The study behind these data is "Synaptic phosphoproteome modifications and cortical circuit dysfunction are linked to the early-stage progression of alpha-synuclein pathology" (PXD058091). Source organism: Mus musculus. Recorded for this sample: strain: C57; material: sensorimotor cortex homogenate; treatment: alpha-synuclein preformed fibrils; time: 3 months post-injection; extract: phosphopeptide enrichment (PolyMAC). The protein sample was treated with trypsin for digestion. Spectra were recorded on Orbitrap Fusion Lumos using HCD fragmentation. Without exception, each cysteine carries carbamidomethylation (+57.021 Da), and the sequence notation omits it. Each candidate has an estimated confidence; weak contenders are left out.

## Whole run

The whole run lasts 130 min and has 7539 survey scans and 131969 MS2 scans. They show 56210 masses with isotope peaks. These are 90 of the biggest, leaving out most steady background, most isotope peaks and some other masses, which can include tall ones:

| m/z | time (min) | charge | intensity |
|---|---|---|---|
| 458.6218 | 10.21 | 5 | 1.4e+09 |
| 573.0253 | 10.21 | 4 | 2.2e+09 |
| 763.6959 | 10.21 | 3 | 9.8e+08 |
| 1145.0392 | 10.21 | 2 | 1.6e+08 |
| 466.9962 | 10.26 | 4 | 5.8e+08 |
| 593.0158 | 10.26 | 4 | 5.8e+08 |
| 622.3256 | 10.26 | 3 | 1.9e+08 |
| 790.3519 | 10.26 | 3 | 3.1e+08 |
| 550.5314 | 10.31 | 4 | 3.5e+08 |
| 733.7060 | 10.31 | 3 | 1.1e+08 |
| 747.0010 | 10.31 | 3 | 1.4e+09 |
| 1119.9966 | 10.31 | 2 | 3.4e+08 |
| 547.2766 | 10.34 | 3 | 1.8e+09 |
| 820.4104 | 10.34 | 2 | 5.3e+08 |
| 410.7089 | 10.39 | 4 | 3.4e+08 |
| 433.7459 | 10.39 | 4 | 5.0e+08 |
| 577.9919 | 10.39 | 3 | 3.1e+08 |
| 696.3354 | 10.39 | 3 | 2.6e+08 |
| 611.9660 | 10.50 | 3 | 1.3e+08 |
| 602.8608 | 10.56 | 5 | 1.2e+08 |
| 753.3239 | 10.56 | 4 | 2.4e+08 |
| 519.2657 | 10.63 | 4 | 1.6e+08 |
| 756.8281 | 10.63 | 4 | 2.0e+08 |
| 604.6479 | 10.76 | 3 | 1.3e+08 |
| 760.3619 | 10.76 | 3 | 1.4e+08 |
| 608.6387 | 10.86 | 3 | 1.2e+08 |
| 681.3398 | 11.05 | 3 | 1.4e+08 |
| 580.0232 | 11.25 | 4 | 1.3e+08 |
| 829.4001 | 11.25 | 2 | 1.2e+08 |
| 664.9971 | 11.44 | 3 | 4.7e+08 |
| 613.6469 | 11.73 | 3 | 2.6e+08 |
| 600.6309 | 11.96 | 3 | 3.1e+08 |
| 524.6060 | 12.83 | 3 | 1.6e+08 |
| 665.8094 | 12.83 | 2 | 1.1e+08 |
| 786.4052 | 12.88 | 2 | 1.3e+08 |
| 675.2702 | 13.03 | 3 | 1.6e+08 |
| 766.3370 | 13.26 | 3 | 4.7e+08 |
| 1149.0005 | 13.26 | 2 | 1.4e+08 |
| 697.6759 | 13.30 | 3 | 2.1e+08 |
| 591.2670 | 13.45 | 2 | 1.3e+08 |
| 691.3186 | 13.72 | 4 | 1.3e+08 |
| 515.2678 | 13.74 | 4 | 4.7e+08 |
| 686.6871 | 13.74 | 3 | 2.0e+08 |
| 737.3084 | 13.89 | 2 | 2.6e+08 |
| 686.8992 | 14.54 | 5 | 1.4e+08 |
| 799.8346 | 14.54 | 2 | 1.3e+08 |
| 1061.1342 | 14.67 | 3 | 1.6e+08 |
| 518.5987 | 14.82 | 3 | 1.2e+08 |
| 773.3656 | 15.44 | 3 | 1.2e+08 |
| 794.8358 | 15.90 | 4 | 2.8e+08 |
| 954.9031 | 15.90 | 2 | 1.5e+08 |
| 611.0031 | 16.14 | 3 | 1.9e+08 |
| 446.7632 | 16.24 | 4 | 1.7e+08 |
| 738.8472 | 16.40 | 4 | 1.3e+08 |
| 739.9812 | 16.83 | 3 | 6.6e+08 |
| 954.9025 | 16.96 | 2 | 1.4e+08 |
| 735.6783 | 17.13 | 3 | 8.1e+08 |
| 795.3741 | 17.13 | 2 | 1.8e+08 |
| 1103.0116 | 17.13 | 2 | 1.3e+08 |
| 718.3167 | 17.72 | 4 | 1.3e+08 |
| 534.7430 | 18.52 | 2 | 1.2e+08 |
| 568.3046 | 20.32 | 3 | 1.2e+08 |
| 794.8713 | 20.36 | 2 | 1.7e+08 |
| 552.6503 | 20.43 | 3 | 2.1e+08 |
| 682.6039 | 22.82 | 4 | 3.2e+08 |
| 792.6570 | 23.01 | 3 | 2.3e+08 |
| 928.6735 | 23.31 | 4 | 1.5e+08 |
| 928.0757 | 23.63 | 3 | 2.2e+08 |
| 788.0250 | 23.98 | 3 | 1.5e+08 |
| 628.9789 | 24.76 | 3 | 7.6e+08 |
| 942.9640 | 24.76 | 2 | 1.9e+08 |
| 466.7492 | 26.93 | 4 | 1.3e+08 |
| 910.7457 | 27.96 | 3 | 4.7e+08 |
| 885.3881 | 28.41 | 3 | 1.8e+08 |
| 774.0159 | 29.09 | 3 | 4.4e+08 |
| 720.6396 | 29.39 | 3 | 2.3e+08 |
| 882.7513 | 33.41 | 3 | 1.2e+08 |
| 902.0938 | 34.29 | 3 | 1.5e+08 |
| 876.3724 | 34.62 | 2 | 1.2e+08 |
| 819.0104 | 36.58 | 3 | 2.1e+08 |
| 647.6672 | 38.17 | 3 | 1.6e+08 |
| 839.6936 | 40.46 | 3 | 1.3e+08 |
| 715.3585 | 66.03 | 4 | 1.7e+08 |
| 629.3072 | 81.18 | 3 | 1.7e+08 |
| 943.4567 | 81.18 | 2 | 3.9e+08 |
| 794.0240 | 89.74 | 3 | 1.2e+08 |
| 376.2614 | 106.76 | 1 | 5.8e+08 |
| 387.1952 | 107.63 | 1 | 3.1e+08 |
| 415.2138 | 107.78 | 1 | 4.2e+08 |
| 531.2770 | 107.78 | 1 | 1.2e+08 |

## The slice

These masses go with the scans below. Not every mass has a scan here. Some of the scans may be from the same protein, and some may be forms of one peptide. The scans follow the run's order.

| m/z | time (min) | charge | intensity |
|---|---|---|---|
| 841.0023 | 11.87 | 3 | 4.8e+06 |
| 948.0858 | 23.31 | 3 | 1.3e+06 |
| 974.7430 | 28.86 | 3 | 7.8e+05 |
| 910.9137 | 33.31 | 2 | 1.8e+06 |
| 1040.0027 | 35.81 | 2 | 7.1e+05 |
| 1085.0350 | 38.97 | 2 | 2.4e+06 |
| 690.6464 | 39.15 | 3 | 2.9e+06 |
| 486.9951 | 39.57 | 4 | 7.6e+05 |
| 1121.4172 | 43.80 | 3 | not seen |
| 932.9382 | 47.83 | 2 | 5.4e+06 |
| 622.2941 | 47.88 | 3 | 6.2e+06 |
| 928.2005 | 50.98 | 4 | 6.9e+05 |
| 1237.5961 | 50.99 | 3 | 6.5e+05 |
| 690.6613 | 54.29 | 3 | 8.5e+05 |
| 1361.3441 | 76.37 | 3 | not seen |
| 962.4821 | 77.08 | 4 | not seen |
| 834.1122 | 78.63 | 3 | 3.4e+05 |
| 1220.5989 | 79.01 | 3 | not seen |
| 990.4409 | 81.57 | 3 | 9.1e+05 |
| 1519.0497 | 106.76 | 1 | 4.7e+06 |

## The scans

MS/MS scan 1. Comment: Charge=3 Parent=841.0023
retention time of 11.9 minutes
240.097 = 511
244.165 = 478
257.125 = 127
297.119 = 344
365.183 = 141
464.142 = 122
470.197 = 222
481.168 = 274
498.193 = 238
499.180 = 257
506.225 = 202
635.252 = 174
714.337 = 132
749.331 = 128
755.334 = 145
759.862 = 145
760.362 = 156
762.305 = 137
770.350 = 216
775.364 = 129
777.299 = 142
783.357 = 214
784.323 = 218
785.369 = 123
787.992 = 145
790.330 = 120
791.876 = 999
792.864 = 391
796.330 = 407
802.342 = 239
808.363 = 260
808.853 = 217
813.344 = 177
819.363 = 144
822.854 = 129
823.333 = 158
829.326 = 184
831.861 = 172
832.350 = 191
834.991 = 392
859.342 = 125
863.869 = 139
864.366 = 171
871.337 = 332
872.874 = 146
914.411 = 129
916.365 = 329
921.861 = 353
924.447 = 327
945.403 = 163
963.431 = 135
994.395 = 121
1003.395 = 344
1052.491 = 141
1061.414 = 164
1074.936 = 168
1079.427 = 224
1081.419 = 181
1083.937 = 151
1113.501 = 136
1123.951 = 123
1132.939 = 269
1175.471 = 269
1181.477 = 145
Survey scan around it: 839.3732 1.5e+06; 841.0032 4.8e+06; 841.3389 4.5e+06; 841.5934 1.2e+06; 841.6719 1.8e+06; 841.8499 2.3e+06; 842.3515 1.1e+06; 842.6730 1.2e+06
Sequences that fit:
1. QQGSDYTSTSEEEYGSHHSS[Phospho]PK (0.85)
2. QQGSDYTSTSEEEYGSHHS[Phospho]SPK (0.10)
3. QQGSDYTSTSEEEYGS[Phospho]HHSSPK (0.05)
Matched peaks, assuming the first:
| m/z | ion |
|---|---|
| 244.165 | y2 |
| 498.193 | y4 |
| 635.252 | y5 |
| 859.342 | y7 |
| 916.365 | y8 |
| 1079.427 | y9 |
| 777.299 | y13(2+) |
| 871.337 | y15(2+) |
| 921.861 | y16(2+) |
| 1003.395 | y17(2+) |
| 1132.939 | y20(2+) |
| 257.125 | b2 |
| 481.168 | y4-17 |
| 1061.414 | y9-18 |
| 872.874 | y16-98(2+) |
| 994.395 | y17-18(2+) |
| 1083.937 | y20-98(2+) |
| 240.097 | b2-17 |
| 297.119 | b3-17 |
| 499.180 | b5-17 |
| 762.305 | b7-18 |
| 834.991 | precursor-18(3+) |

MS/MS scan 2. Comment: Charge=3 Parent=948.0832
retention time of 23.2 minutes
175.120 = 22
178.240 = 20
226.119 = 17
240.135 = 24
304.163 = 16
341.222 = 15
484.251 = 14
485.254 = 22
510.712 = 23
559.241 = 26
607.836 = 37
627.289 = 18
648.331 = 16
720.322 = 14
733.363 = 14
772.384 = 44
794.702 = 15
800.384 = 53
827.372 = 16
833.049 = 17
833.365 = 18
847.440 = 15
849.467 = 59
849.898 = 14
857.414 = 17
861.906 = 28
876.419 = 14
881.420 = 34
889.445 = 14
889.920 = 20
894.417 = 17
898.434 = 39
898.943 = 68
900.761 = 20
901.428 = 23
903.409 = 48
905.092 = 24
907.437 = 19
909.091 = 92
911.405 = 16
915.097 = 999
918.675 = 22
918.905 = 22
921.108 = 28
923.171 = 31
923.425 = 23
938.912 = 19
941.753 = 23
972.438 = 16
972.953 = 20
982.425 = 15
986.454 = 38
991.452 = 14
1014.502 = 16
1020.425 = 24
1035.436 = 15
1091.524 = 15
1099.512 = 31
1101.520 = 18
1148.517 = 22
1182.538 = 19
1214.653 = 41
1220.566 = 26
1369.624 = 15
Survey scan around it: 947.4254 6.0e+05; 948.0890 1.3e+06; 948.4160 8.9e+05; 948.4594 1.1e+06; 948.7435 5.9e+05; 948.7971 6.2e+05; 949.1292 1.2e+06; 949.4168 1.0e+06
Sequences that fit:
1. ASADNSPGRGS[Phospho]RDGSTGSSLEPELEER selected as M+1 (0.65)
2. ASADNS[Phospho]PGRGSRDGSTGSSLEPELEER selected as M+1 (0.10)
3. AS[Phospho]ADNSPGRGSRDGSTGSSLEPELEER selected as M+1 (0.05)
Matched peaks, assuming the first:
| m/z | ion |
|---|---|
| 175.120 | y1 |
| 304.163 | y2 |
| 772.384 | y6 |
| 901.428 | y7 |
| 881.420 | y16(2+) |
| 1148.517 | y21(2+) |
| 1035.436 | b21(2+) |
| 627.289 | b13-98(2+) |
| 986.454 | b21-98(2+) |
| 1220.566 | b25-98(2+) |
| 915.097 | precursor-98(3+) |
| 941.753 | precursor-18(3+) |

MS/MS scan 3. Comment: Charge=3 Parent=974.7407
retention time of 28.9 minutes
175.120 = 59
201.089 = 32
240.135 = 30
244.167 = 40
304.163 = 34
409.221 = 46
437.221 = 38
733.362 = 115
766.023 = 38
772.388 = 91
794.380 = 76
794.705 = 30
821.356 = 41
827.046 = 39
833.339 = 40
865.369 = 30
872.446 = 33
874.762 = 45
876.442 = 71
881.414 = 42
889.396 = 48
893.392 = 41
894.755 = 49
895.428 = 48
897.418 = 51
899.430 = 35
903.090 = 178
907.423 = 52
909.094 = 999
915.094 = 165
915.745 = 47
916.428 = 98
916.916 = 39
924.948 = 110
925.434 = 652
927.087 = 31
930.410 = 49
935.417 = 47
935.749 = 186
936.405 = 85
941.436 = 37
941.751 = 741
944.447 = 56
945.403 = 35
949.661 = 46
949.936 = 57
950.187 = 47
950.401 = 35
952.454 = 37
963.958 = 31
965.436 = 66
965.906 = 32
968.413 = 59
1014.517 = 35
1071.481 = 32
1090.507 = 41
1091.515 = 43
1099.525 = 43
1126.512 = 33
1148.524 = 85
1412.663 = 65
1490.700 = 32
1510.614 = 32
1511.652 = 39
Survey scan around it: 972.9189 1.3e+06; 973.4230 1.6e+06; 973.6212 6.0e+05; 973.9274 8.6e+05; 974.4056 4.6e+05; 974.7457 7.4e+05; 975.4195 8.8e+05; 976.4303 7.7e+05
Sequences that fit:
1. ASADNS[Phospho]PGRGS[Phospho]RDGSTGSSLEPELEER selected as M+1 (0.40)
2. AS[Phospho]ADNSPGRGS[Phospho]RDGSTGSSLEPELEER selected as M+1 (0.15)
3. ASADNS[Phospho]PGRGSRDGSTGSS[Phospho]LEPELEER selected as M+1 (0.10)
4. ASADNS[Phospho]PGRGSRDGSTGS[Phospho]SLEPELEER selected as M+1 (0.05)
Matched peaks, assuming the first:
| m/z | ion |
|---|---|
| 175.120 | y1 |
| 304.163 | y2 |
| 772.388 | y6 |
| 1014.517 | y8 |
| 1490.700 | y14 |
| 881.414 | y16(2+) |
| 1071.481 | y19(2+) |
| 1148.524 | y21(2+) |
| 944.447 | y18-98(2+) |
| 1099.525 | y21-98(2+) |
| 941.751 | precursor-98(3+) |
| 968.413 | precursor-18(3+) |

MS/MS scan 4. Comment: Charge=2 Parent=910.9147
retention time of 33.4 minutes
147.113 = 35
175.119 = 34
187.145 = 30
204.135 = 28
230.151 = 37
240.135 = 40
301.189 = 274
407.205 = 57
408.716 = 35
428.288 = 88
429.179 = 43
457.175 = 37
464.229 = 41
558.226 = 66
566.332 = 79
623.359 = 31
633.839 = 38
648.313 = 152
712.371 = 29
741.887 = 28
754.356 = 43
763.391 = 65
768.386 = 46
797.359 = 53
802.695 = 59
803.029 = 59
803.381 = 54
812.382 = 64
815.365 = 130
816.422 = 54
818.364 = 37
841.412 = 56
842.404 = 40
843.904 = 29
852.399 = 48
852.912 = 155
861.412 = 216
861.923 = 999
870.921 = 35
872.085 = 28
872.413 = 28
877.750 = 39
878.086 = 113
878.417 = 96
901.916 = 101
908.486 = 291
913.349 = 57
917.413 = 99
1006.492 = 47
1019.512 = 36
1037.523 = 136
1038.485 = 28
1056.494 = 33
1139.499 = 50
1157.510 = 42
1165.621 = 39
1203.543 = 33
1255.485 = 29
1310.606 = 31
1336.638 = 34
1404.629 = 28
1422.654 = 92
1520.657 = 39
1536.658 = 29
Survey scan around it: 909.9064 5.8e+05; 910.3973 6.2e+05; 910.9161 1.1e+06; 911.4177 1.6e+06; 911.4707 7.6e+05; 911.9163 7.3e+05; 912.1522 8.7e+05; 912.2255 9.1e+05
Sequences that fit:
1. [Gln->pyro-Glu]-QES[Phospho]FTKEPTSGPPAPGK (0.90)
2. [Gln->pyro-Glu]-QESFT[Phospho]KEPTSGPPAPGK (0.10)
Matched peaks, assuming the first:
| m/z | ion |
|---|---|
| 147.113 | y1 |
| 204.135 | y2 |
| 301.189 | y3 |
| 566.332 | y6 |
| 623.359 | y7 |
| 908.486 | y10 |
| 1037.523 | y11 |
| 1165.621 | y12 |
| 633.839 | y13(2+) |
| 913.349 | b7 |
| 1255.485 | b11 |
| 1520.657 | b14 |
| 1019.512 | y11-18 |
| 741.887 | y15-98(2+) |
| 457.175 | b4-98 |
| 558.226 | b5-98 |
| 815.365 | b7-98 |
| 1157.510 | b11-98 |
| 1422.654 | b14-98 |
| 861.923 | precursor-98(2+) |
| 901.916 | precursor-18(2+) |
| 230.151 | internal-TK |

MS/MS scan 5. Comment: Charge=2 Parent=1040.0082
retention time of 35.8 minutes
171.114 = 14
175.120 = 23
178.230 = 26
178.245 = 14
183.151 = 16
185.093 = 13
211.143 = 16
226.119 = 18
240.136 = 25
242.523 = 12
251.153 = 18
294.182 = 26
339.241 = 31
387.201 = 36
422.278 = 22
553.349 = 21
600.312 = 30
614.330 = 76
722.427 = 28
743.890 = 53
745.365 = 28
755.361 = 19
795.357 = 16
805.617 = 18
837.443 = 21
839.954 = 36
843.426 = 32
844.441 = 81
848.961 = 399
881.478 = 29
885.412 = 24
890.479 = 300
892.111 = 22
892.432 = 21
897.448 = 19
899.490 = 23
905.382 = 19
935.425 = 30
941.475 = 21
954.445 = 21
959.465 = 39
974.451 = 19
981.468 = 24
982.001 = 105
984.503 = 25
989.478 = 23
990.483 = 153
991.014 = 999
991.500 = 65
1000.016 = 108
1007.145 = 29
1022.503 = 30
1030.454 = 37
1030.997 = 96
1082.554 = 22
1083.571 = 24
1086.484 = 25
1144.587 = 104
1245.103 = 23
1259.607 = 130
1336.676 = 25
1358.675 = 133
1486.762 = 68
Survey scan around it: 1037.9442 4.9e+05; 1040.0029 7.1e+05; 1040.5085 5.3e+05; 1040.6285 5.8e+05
Sequences that fit:
1. SNT[Phospho]PIKVDGKDVMPEVNR (0.80)
2. S[Phospho]NTPIKVDGKDVMPEVNR (0.20)
Matched peaks, assuming the first:
| m/z | ion |
|---|---|
| 175.120 | y1 |
| 614.330 | y5 |
| 745.365 | y6 |
| 844.441 | y7 |
| 959.465 | y8 |
| 1144.587 | y10 |
| 1259.607 | y11 |
| 1358.675 | y12 |
| 1486.762 | y13 |
| 743.890 | y13(2+) |
| 848.961 | y15(2+) |
| 935.425 | b8 |
| 839.954 | y15-18(2+) |
| 890.479 | y16-98(2+) |
| 722.427 | b7-98 |
| 837.443 | b8-98 |
| 974.451 | b9-18 |
| 991.014 | precursor-98(2+) |
| 1030.997 | precursor-18(2+) |
| 183.151 | internal-PI-28 |
| 211.143 | internal-PI |
| 339.241 | internal-PIK |

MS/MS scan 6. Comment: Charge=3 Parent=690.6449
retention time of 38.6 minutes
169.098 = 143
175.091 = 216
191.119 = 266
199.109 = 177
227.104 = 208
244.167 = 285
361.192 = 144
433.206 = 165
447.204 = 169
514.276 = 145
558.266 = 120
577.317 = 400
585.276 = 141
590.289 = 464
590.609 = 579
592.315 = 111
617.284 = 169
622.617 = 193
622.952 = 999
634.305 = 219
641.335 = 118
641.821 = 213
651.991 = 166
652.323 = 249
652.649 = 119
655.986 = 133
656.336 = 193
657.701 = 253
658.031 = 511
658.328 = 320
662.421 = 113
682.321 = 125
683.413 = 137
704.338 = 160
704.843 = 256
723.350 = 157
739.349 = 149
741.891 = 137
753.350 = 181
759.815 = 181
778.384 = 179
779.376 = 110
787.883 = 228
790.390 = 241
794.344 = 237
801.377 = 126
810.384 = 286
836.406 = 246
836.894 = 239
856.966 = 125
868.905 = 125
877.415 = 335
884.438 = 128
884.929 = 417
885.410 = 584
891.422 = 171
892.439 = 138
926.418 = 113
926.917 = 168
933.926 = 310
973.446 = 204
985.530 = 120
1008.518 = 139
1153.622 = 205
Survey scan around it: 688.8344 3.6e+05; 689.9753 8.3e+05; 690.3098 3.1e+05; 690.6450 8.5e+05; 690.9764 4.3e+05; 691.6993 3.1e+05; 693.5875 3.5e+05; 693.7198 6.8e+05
Sequences that fit:
1. AFSEDEALAQQDS[Phospho]KHWK (0.45)
2. AFS[Phospho]EDEALAQQDSKHWK (0.15)
Matched peaks, assuming the first:
| m/z | ion |
|---|---|
| 877.415 | y15-98(2+) |
| 191.119 | a2 |

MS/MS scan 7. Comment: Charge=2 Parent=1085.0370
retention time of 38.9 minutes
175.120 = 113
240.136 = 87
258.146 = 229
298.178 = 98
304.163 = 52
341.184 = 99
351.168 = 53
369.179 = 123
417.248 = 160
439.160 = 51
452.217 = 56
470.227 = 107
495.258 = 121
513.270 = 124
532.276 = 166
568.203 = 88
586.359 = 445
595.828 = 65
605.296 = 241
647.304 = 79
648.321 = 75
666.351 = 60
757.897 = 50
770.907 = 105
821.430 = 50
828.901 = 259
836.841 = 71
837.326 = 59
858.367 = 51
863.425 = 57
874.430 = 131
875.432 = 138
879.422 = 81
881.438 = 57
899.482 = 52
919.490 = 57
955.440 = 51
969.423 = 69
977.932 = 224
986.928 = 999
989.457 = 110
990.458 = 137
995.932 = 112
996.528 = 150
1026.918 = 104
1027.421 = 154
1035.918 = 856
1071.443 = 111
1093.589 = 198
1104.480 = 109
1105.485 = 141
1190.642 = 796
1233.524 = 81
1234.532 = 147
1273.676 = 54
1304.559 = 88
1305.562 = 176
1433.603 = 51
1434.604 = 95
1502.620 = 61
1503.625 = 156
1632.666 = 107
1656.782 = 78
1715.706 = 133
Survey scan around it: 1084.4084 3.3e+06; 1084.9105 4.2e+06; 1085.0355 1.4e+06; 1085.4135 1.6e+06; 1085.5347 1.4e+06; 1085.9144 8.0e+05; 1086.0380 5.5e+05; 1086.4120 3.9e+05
Sequences that fit:
1. GASPVTPSTT[Phospho]PPPPTDPQLTK (0.65)
2. GASPVTPS[Phospho]TTPPPPTDPQLTK (0.15)
3. GASPVTPST[Phospho]TPPPPTDPQLTK (0.05)
Matched peaks, assuming the first:
| m/z | ion |
|---|---|
| 586.359 | y5 |
| 899.482 | y8 |
| 996.528 | y9 |
| 1093.589 | y10 |
| 1190.642 | y11 |
| 595.828 | y11(2+) |
| 1656.782 | y15 |
| 828.901 | y15(2+) |
| 879.422 | y16(2+) |
| 513.270 | b6 |
| 1273.676 | y12-98 |
| 495.258 | b6-18 |
| 881.438 | b10-98 |
| 298.178 | internal-PVT |
| 605.296 | internal-PPPPTD |

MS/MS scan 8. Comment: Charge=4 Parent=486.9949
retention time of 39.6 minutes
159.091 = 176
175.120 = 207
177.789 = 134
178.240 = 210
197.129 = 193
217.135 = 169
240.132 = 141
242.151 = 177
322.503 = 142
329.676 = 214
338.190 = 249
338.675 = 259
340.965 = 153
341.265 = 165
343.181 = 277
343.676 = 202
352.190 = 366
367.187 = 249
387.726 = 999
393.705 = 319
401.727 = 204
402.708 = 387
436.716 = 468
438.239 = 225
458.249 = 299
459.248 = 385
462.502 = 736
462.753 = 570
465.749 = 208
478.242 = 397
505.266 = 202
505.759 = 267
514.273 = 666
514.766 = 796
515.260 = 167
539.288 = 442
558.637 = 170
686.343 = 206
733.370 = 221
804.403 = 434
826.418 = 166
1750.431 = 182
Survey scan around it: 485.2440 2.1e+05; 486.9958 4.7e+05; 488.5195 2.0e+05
Sequences that fit:
1. KRYS[Phospho]WVQLAGHTGSFK (0.99)
Matched peaks:
| m/z | ion |
|---|---|
| 438.239 | y4 |
| 539.288 | y5 |
| 338.675 | y6(2+) |
| 733.370 | y7 |
| 367.187 | y7(2+) |
| 804.403 | y8 |
| 402.708 | y8(2+) |
| 459.248 | y9(2+) |
| 329.676 | y6-18(2+) |
| 393.705 | y8-18(2+) |
| 514.273 | y10-18(2+) |
| 514.766 | y10-17(2+) |
| 352.190 | b5-98(2+) |
| 401.727 | b6-98(2+) |
| 465.749 | b7-98(2+) |
| 462.502 | precursor-98(4+) |
| 242.151 | internal-QL |
| 159.091 | W immonium |
| 462.753 | precursor-98(4+) iso1 |

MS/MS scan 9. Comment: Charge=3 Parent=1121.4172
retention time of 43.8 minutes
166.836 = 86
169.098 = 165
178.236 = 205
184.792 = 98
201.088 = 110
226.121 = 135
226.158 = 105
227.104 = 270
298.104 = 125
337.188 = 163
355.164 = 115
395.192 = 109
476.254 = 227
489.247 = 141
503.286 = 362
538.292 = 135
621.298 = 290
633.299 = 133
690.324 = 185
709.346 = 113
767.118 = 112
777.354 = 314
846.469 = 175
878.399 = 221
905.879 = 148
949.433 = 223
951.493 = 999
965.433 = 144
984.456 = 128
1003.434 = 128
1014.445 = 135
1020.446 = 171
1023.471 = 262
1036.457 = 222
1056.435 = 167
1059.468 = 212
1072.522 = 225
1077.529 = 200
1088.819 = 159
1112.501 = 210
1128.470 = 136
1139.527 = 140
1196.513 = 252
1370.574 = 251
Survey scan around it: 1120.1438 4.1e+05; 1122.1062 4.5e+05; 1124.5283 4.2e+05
Sequences that fit:
1. [Acetyl]-ADS[Phospho]ASES[Phospho]DTDAAGGGPAAMQSSCSATSGGSGGGGGGK (0.25)
2. [Acetyl]-ADS[Phospho]AS[Phospho]ESDTDAAGGGPAAMQSSCSATSGGSGGGGGGK (0.25)
3. [Acetyl]-ADS[Phospho]ASESDT[Phospho]DAAGGGPAAMQSSCSATSGGSGGGGGGK (0.15)
4. [Acetyl]-ADSAS[Phospho]ES[Phospho]DTDAAGGGPAAMQSSCSATSGGSGGGGGGK (0.10)
Matched peaks, assuming the first:
| m/z | ion |
|---|---|
| 489.247 | y7 |
| 633.299 | y9 |
| 690.324 | y10 |
| 777.354 | y11 |
| 878.399 | y12 |
| 949.433 | y13 |
| 1036.457 | y14 |
| 1196.513 | y15 |
| 1370.574 | y17 |
| 1020.446 | y25(2+) |
| 298.104 | b3-98 |
| 201.088 | a2 |
| 226.121 | internal-GPA |

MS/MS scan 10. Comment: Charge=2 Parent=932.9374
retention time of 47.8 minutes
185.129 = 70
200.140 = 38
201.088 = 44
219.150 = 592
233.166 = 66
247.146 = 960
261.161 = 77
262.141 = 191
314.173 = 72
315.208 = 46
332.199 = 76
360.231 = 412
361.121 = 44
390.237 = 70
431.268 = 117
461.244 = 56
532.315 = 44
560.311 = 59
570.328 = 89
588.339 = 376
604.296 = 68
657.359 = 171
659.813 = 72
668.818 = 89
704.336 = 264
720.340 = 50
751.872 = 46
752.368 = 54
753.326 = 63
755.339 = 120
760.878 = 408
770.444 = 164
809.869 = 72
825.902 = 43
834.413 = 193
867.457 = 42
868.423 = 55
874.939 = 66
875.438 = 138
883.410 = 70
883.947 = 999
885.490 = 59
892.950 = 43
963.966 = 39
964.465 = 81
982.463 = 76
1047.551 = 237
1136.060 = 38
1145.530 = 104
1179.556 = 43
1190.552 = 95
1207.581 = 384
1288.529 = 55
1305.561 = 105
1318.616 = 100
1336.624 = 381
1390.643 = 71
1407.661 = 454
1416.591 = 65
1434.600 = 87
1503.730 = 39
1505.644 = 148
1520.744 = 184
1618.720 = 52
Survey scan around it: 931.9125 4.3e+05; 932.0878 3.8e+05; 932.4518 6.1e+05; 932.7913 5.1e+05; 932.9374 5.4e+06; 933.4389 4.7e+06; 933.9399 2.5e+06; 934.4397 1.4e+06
Sequences that fit:
1. VFLAECYNLS[Phospho]PTKDK (0.99)
Matched peaks:
| m/z | ion |
|---|---|
| 262.141 | y2 |
| 390.237 | y3 |
| 588.339 | y5 |
| 755.339 | y6 |
| 868.423 | y7 |
| 982.463 | y8 |
| 1145.530 | y9 |
| 1305.561 | y10 |
| 1434.600 | y11 |
| 1505.644 | y12 |
| 753.326 | y12(2+) |
| 1618.720 | y13 |
| 809.869 | y13(2+) |
| 247.146 | b2 |
| 360.231 | b3 |
| 431.268 | b4 |
| 560.311 | b5 |
| 720.340 | b6 |
| 883.410 | b7 |
| 570.328 | y5-18 |
| 657.359 | y6-98 |
| 770.444 | y7-98 |
| 964.465 | y8-18 |
| 1047.551 | y9-98 |
| 1207.581 | y10-98 |
| 1288.529 | y10-17 |
| 604.296 | y10-98(2+) |
| 1336.624 | y11-98 |
| 1416.591 | y11-18 |
| 668.818 | y11-98(2+) |
| 1407.661 | y12-98 |
| 704.336 | y12-98(2+) |
| 1520.744 | y13-98 |
| 760.878 | y13-98(2+) |
| 834.413 | y14-98(2+) |
| 1179.556 | b10-98 |
| 219.150 | a2 |
| 532.315 | a5 |
| 883.947 | precursor-98(2+) |
| 185.129 | internal-LA |
| 201.088 | internal-AE |
| 233.166 | internal-FL-28 |
| 261.161 | internal-FL |
| 314.173 | internal-LAE |
| 332.199 | internal-FLA |
| 361.121 | internal-AEC |
| 461.244 | internal-FLAE |

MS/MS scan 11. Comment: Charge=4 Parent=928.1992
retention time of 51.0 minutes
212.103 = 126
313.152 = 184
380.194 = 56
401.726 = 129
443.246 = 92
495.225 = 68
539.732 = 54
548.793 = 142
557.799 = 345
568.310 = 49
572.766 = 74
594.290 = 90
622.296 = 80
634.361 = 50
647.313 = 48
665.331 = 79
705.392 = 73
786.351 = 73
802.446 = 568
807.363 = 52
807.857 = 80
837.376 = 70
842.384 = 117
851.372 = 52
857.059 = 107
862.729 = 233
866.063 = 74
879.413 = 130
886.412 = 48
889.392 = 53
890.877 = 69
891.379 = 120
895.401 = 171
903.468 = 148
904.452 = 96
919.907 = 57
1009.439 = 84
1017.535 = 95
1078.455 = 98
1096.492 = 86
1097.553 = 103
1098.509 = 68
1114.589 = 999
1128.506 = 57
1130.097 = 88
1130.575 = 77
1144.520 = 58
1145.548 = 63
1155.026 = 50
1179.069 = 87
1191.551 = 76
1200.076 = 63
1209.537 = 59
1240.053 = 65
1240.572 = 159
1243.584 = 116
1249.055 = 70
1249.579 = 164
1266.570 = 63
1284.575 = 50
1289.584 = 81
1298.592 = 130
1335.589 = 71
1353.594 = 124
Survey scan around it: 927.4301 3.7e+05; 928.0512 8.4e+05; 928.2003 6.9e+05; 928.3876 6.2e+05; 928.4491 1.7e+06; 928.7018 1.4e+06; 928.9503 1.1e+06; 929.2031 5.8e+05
Sequences that fit:
1. EIHDVAGDGDSLGSPGPTRS[Phospho]PSLGNVPNTPASTISAR (0.65)
2. EIHDVAGDGDSLGSPGPTRSPS[Phospho]LGNVPNTPASTISAR (0.20)
3. EIHDVAGDGDSLGSPGPT[Phospho]RSPSLGNVPNTPASTISAR (0.05)
Matched peaks, assuming the first:
| m/z | ion |
|---|---|
| 634.361 | y6 |
| 705.392 | y7 |
| 802.446 | y8 |
| 401.726 | y8(2+) |
| 1017.535 | y10 |
| 1114.589 | y11 |
| 557.799 | y11(2+) |
| 380.194 | b3 |
| 495.225 | b4 |
| 594.290 | b5 |
| 665.331 | b6 |
| 837.376 | b8 |
| 1209.537 | b12 |
| 1266.570 | b13 |
| 1353.594 | b14 |
| 1249.055 | b25(2+) |
| 1298.592 | b26(2+) |
| 866.063 | b26(3+) |
| 443.246 | y9-18(2+) |
| 1097.553 | y11-17 |
| 548.793 | y11-18(2+) |
| 1130.097 | y23-98(2+) |
| 647.313 | b6-18 |
| 1078.455 | b11-18 |
| 539.732 | b11-18(2+) |
| 1335.589 | b14-18 |
| 1200.076 | b25-98(2+) |
| 1240.053 | b25-18(2+) |
| 1289.584 | b26-18(2+) |
| 212.103 | internal-PN |
| 313.152 | internal-PNT |
| 568.310 | internal-PSLGNV |

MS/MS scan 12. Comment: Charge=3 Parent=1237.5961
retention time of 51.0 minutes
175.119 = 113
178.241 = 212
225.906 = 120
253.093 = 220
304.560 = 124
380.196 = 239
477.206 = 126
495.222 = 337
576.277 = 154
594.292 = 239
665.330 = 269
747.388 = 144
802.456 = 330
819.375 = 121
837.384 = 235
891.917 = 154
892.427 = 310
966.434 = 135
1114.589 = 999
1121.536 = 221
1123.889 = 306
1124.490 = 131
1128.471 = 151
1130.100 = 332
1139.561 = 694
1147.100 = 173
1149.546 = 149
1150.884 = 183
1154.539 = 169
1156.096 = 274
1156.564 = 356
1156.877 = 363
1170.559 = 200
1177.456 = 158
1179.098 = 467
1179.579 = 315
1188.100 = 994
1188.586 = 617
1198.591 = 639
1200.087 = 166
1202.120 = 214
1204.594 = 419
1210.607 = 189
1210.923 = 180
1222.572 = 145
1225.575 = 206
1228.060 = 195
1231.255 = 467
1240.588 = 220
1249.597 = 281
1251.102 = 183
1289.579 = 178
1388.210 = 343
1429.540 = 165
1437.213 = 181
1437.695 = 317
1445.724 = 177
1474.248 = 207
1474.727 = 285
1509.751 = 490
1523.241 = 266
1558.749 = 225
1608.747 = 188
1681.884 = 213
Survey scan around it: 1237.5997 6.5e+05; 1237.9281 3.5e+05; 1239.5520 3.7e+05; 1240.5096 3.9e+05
Sequences that fit:
1. EIHDVAGDGDSLGSPGPTRS[Phospho]PSLGNVPNTPASTISAR selected as M+1 (0.65)
2. EIHDVAGDGDSLGSPGPTRSPS[Phospho]LGNVPNTPASTISAR selected as M+1 (0.15)
3. EIHDVAGDGDSLGSPGPT[Phospho]RSPSLGNVPNTPASTISAR selected as M+1 (0.10)
Matched peaks, assuming the first:
| m/z | ion |
|---|---|
| 175.119 | y1 |
| 802.456 | y8 |
| 1114.589 | y11 |
| 1681.884 | y17 |
| 1179.098 | y23(2+) |
| 1251.102 | y25(2+) |
| 1437.213 | y29(2+) |
| 1523.241 | y31(2+) |
| 1558.749 | y32(2+) |
| 380.196 | b3 |
| 495.222 | b4 |
| 594.292 | b5 |
| 665.330 | b6 |
| 837.384 | b8 |
| 1121.536 | y22-18(2+) |
| 1130.100 | y23-98(2+) |
| 1170.559 | y23-17(2+) |
| 1202.120 | y25-98(2+) |
| 1388.210 | y29-98(2+) |
| 1445.724 | y30-98(2+) |
| 1474.248 | y31-98(2+) |
| 1509.751 | y32-98(2+) |
| 477.206 | b4-18 |
| 576.277 | b5-18 |
| 819.375 | b8-18 |
| 1154.539 | b23-18(2+) |
| 1200.087 | b25-98(2+) |
| 1249.597 | b26-98(2+) |
| 1289.579 | b26-18(2+) |
| 1204.594 | precursor-98(3+) |
| 1231.255 | precursor-18(3+) |
| 253.093 | internal-HD |

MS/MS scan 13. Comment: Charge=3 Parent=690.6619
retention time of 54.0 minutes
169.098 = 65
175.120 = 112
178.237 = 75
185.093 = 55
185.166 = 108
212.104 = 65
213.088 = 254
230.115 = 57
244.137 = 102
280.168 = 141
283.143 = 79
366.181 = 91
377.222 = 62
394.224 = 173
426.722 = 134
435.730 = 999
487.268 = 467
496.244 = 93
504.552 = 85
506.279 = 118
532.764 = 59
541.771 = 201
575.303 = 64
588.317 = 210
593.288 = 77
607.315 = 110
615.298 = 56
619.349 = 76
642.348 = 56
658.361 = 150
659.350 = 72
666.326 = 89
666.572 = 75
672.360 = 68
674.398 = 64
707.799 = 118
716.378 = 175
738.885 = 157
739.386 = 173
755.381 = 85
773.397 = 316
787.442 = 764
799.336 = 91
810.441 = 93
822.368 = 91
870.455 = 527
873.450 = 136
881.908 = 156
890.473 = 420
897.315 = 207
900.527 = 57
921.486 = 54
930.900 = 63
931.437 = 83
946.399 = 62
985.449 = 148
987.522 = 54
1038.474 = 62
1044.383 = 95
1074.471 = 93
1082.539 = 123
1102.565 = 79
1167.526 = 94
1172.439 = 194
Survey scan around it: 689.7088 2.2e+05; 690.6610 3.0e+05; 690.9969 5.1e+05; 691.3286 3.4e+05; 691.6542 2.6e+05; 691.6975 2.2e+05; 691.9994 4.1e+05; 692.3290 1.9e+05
Sequences that fit:
1. ESPLS[Phospho]PPTVPDPGGATPGSAR (0.50)
2. ES[Phospho]PLSPPTVPDPGGATPGSAR (0.45)
Matched peaks, assuming the first:
| m/z | ion |
|---|---|
| 175.120 | y1 |
| 487.268 | y5 |
| 244.137 | y5(2+) |
| 588.317 | y6 |
| 659.350 | y7 |
| 716.378 | y8 |
| 773.397 | y9 |
| 870.455 | y10 |
| 435.730 | y10(2+) |
| 1082.539 | y12 |
| 541.771 | y12(2+) |
| 738.885 | y16(2+) |
| 755.381 | y9-18 |
| 426.722 | y10-18(2+) |
| 532.764 | y12-18(2+) |
| 496.244 | b5-98 |
| 890.473 | b9-98 |
| 987.522 | b10-98 |
| 1102.565 | b11-98 |
| 185.093 | internal-SP |
| 212.104 | internal-PGG |
| 213.088 | internal-PD |
| 230.115 | internal-GAT |
| 283.143 | internal-PGGA |
| 607.315 | internal-PPTVPD |
| 739.386 | y16(2+) iso1 |

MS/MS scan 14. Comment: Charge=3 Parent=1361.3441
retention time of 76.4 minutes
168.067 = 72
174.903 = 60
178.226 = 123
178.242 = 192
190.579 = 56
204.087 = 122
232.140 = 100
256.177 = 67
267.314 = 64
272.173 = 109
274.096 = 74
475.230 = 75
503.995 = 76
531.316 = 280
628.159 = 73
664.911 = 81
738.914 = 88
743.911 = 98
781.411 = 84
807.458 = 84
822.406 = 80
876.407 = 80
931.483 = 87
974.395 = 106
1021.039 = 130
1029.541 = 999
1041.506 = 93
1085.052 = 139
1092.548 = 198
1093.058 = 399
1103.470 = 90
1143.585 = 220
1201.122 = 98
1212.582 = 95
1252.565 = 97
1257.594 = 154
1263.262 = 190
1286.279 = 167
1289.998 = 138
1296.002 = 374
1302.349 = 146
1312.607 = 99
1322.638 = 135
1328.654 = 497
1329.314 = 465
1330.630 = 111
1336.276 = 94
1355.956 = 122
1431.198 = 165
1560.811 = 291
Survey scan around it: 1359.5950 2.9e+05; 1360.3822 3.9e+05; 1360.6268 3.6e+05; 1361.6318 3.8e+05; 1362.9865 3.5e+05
Sequences that fit:
1. RVS[Phospho]RSLDGAPIGVVDQS[Phospho]PPGEGSVPGPGVISYTTIQDGR selected as M+1 (0.20)
2. RVSRS[Phospho]LDGAPIGVVDQS[Phospho]PPGEGSVPGPGVISYTTIQDGR selected as M+1 (0.20)
3. RVS[Phospho]RS[Phospho]LDGAPIGVVDQSPPGEGSVPGPGVISYTTIQDGR selected as M+1 (0.10)
Matched peaks, assuming the first:
| m/z | ion |
|---|---|
| 232.140 | y2 |
| 475.230 | y4 |
| 1560.811 | y15 |
| 1092.548 | y22(2+) |
| 256.177 | b2 |
| 876.407 | b7-18 |
| 1252.565 | b24-17(2+) |
| 1093.058 | y22(2+) iso1 |

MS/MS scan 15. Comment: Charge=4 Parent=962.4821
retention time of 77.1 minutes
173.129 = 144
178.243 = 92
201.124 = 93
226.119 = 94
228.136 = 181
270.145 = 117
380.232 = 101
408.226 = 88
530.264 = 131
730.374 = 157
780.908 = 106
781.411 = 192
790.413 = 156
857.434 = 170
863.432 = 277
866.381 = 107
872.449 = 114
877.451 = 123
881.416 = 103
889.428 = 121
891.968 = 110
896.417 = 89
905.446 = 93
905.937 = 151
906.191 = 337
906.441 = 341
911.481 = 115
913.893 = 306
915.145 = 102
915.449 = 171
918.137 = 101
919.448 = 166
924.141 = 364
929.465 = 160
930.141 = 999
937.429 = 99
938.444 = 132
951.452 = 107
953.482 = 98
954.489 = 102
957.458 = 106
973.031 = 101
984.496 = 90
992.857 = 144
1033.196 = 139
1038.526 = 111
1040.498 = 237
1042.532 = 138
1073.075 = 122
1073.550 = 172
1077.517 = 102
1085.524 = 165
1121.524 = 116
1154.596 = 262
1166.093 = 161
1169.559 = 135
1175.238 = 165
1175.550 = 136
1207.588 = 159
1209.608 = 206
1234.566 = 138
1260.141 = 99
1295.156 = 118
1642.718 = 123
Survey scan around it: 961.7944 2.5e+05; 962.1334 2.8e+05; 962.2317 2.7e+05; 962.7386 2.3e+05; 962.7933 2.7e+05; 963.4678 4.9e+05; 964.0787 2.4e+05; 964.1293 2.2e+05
Sequences that fit:
1. VSRS[Phospho]LDGAPIGVVDQSPPGEGSVPGPGVISYTTIQDGR selected as M+2 (0.25)
2. VS[Phospho]RSLDGAPIGVVDQSPPGEGSVPGPGVISYTTIQDGR selected as M+2 (0.20)
3. VSRSLDGAPIGVVDQS[Phospho]PPGEGSVPGPGVISYTTIQDGR selected as M+2 (0.05)
Matched peaks, assuming the first:
| m/z | ion |
|---|---|
| 790.413 | y7 |
| 953.482 | y8 |
| 1040.498 | y9 |
| 780.908 | y15(2+) |
| 915.449 | y36(4+) |
| 866.381 | b8 |
| 919.448 | b18-18(2+) |
| 957.458 | precursor-18(4+) |
| 781.411 | y15(2+) iso1 |
| 954.489 | y8 iso1 |

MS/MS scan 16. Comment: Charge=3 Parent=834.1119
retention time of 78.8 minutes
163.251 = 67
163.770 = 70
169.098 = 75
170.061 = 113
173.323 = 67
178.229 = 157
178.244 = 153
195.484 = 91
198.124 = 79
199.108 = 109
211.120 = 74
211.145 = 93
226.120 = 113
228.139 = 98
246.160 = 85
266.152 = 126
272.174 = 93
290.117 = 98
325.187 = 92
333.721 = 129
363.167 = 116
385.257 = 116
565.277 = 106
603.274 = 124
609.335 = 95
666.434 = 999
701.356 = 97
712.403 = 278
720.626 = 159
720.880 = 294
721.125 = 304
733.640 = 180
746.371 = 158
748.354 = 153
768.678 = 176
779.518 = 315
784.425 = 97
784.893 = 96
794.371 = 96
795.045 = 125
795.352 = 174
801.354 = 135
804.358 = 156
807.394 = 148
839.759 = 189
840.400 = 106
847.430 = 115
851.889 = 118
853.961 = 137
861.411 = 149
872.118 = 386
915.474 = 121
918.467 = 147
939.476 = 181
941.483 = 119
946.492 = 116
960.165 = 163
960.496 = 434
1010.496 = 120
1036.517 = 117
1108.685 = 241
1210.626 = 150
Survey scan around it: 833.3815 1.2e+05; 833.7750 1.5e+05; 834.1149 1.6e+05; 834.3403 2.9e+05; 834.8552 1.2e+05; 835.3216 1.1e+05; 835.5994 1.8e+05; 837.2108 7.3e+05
Sequences that fit:
1. ARPAAQSSTS[Phospho]PASVDTLLPALPLR selected as M+1 (0.50)
2. ARPAAQS[Phospho]STSPASVDTLLPALPLR selected as M+1 (0.15)
3. ARPAAQSS[Phospho]TSPASVDTLLPALPLR selected as M+1 (0.15)
4. ARPAAQSST[Phospho]SPASVDTLLPALPLR selected as M+1 (0.10)
Matched peaks, assuming the first:
| m/z | ion |
|---|---|
| 385.257 | y3 |
| 666.434 | y6 |
| 333.721 | y6(2+) |
| 779.518 | y7 |
| 1108.685 | y10 |
| 603.274 | b12(2+) |
| 804.358 | b16(2+) |
| 211.120 | b2-17 |
| 939.476 | b10-98 |
| 1036.517 | b11-98 |
| 795.352 | b16-18(2+) |
| 851.889 | b17-18(2+) |

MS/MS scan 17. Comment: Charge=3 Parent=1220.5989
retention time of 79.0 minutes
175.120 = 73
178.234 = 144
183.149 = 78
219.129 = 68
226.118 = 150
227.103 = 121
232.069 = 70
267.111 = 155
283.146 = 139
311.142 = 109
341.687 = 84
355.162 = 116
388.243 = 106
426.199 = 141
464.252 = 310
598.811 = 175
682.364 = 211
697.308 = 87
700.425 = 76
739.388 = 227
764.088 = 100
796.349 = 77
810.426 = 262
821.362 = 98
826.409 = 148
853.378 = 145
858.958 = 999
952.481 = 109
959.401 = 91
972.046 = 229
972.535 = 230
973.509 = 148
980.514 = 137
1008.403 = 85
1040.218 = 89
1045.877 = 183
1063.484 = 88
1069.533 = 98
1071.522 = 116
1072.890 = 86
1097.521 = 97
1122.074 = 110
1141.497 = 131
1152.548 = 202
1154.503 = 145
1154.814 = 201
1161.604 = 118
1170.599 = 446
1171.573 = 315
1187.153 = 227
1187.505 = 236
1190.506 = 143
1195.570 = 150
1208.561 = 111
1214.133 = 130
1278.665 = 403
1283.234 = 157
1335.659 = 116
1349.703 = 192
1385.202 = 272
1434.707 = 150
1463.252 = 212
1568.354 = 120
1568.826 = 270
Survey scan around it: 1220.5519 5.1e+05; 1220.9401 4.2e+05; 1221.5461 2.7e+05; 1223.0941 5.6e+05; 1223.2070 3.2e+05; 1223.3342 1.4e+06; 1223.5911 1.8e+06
Sequences that fit:
1. S[Phospho]LDGAPIGVVDQSPPGEGSVPGPGVISYTTIQDGRR selected as M+1 (0.90)
Matched peaks:
| m/z | ion |
|---|---|
| 175.120 | y1 |
| 388.243 | y3 |
| 598.811 | y10(2+) |
| 810.426 | y15(2+) |
| 858.958 | y16(2+) |
| 980.514 | y19(2+) |
| 1122.074 | y22(2+) |
| 1170.599 | y23(2+) |
| 1214.133 | y24(2+) |
| 1335.659 | y26(2+) |
| 1385.202 | y27(2+) |
| 1434.707 | y28(2+) |
| 1463.252 | y29(2+) |
| 1161.604 | y23-18(2+) |
| 355.162 | b4-98 |
| 426.199 | b5-98 |
| 226.118 | internal-GAP |

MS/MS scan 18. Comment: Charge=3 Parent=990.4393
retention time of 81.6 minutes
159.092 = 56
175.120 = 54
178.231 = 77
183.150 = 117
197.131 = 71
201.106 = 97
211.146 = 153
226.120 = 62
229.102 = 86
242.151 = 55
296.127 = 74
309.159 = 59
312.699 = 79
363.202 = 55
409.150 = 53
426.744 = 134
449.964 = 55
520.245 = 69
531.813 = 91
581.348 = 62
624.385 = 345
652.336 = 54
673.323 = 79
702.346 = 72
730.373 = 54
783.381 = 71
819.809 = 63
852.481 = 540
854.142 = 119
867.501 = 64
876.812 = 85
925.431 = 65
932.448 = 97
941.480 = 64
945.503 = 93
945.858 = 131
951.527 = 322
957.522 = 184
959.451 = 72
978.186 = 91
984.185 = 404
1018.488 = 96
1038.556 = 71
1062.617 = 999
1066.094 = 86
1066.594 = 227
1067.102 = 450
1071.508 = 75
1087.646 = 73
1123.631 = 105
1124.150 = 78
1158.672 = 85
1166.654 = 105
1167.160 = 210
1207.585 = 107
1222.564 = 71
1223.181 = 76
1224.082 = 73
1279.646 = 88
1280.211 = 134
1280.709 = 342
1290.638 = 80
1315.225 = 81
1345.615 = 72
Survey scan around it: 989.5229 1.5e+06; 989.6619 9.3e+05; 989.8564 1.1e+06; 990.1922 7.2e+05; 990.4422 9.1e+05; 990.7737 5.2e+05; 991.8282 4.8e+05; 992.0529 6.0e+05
Sequences that fit:
1. GSWDS[Phospho]QQDGSGYESDGAVPLPMPGPVVR selected as M+1 (0.20)
2. GS[Phospho]WDSQQDGSGYESDGAVPLPMPGPVVR selected as M+1 (0.15)
3. GSWDSQQDGSGYES[Phospho]DGAVPLPMPGPVVR selected as M+1 (0.10)
4. GSWDSQQDGSGY[Phospho]ESDGAVPLPMPGPVVR selected as M+1 (0.10)
Matched peaks, assuming the first:
| m/z | ion |
|---|---|
| 175.120 | y1 |
| 624.385 | y6 |
| 312.699 | y6(2+) |
| 852.481 | y8 |
| 426.744 | y8(2+) |
| 1062.617 | y10 |
| 531.813 | y10(2+) |
| 581.348 | y11(2+) |
| 159.092 | W immonium |

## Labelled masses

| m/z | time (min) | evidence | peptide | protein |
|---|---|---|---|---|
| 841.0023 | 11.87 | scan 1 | QQGSDYTSTSEEEYGSHHSS[Phospho]PK (site uncertain) | Cep170b |
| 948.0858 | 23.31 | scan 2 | ASADNSPGRGS[Phospho]RDGSTGSSLEPELEER selected as M+1 (uncertain) | Arhgap39, if the peptide is right |
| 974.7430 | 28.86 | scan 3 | ASADNS[Phospho]PGRGS[Phospho]RDGSTGSSLEPELEER selected as M+1 (only a guess) | Arhgap39, if the peptide is right |
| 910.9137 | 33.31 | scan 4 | [Gln->pyro-Glu]-QES[Phospho]FTKEPTSGPPAPGK (site uncertain) | Cep170b |
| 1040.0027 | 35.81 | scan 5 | SNT[Phospho]PIKVDGKDVMPEVNR (site uncertain) | Gpi |
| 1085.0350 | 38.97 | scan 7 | GASPVTPSTT[Phospho]PPPPTDPQLTK (site uncertain) | Cep170b |
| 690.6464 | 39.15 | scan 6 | AFSEDEALAQQDS[Phospho]KHWK (only a guess) | Arhgap39, if the peptide is right |
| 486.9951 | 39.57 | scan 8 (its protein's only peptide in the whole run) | KRYS[Phospho]WVQLAGHTGSFK | Itpka (rests on one peptide) |
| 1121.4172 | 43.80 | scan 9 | [Acetyl]-ADS[Phospho]ASES[Phospho]DTDAAGGGPAAMQSSCSATSGGSGGGGGGK (only a guess) | Ccdc6, if the peptide is right |
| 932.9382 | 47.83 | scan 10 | VFLAECYNLS[Phospho]PTKDK | Ntrk3 |
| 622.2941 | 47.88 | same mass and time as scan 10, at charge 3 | VFLAECYNLS[Phospho]PTKDK | Ntrk3 |
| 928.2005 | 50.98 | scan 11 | EIHDVAGDGDSLGSPGPTRS[Phospho]PSLGNVPNTPASTISAR (site uncertain) | Cep170b |
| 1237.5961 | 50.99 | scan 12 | EIHDVAGDGDSLGSPGPTRS[Phospho]PSLGNVPNTPASTISAR selected as M+1 (site uncertain) | Cep170b |
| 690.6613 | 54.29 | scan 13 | ESPLS[Phospho]PPTVPDPGGATPGSAR (site uncertain) | Cep170b |
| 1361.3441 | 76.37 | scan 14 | RVS[Phospho]RSLDGAPIGVVDQS[Phospho]PPGEGSVPGPGVISYTTIQDGR selected as M+1 (only a guess) | Epb41l2, if the peptide is right |
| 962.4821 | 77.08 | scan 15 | VSRS[Phospho]LDGAPIGVVDQSPPGEGSVPGPGVISYTTIQDGR selected as M+2 (only a guess) | Epb41l2, if the peptide is right |
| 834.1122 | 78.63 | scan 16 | ARPAAQSSTS[Phospho]PASVDTLLPALPLR selected as M+1 (site uncertain) | Cep170b |
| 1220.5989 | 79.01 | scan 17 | S[Phospho]LDGAPIGVVDQSPPGEGSVPGPGVISYTTIQDGRR selected as M+1 | Epb41l2 |
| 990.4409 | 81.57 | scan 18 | GSWDS[Phospho]QQDGSGYESDGAVPLPMPGPVVR selected as M+1 (only a guess) | Arhgap39, if the peptide is right |
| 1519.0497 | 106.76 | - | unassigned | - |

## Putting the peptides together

- Scans 1, 4, 7, 11, 12, 13 and 16: 6 peptides of Centrosomal protein of 170 kDa protein B (Cep170b, Q80U49). These scans cover residues 532-552, 860-876, 977-997, 1239-1260, 1328-1364 and 1524-1547 of its 1574 residues.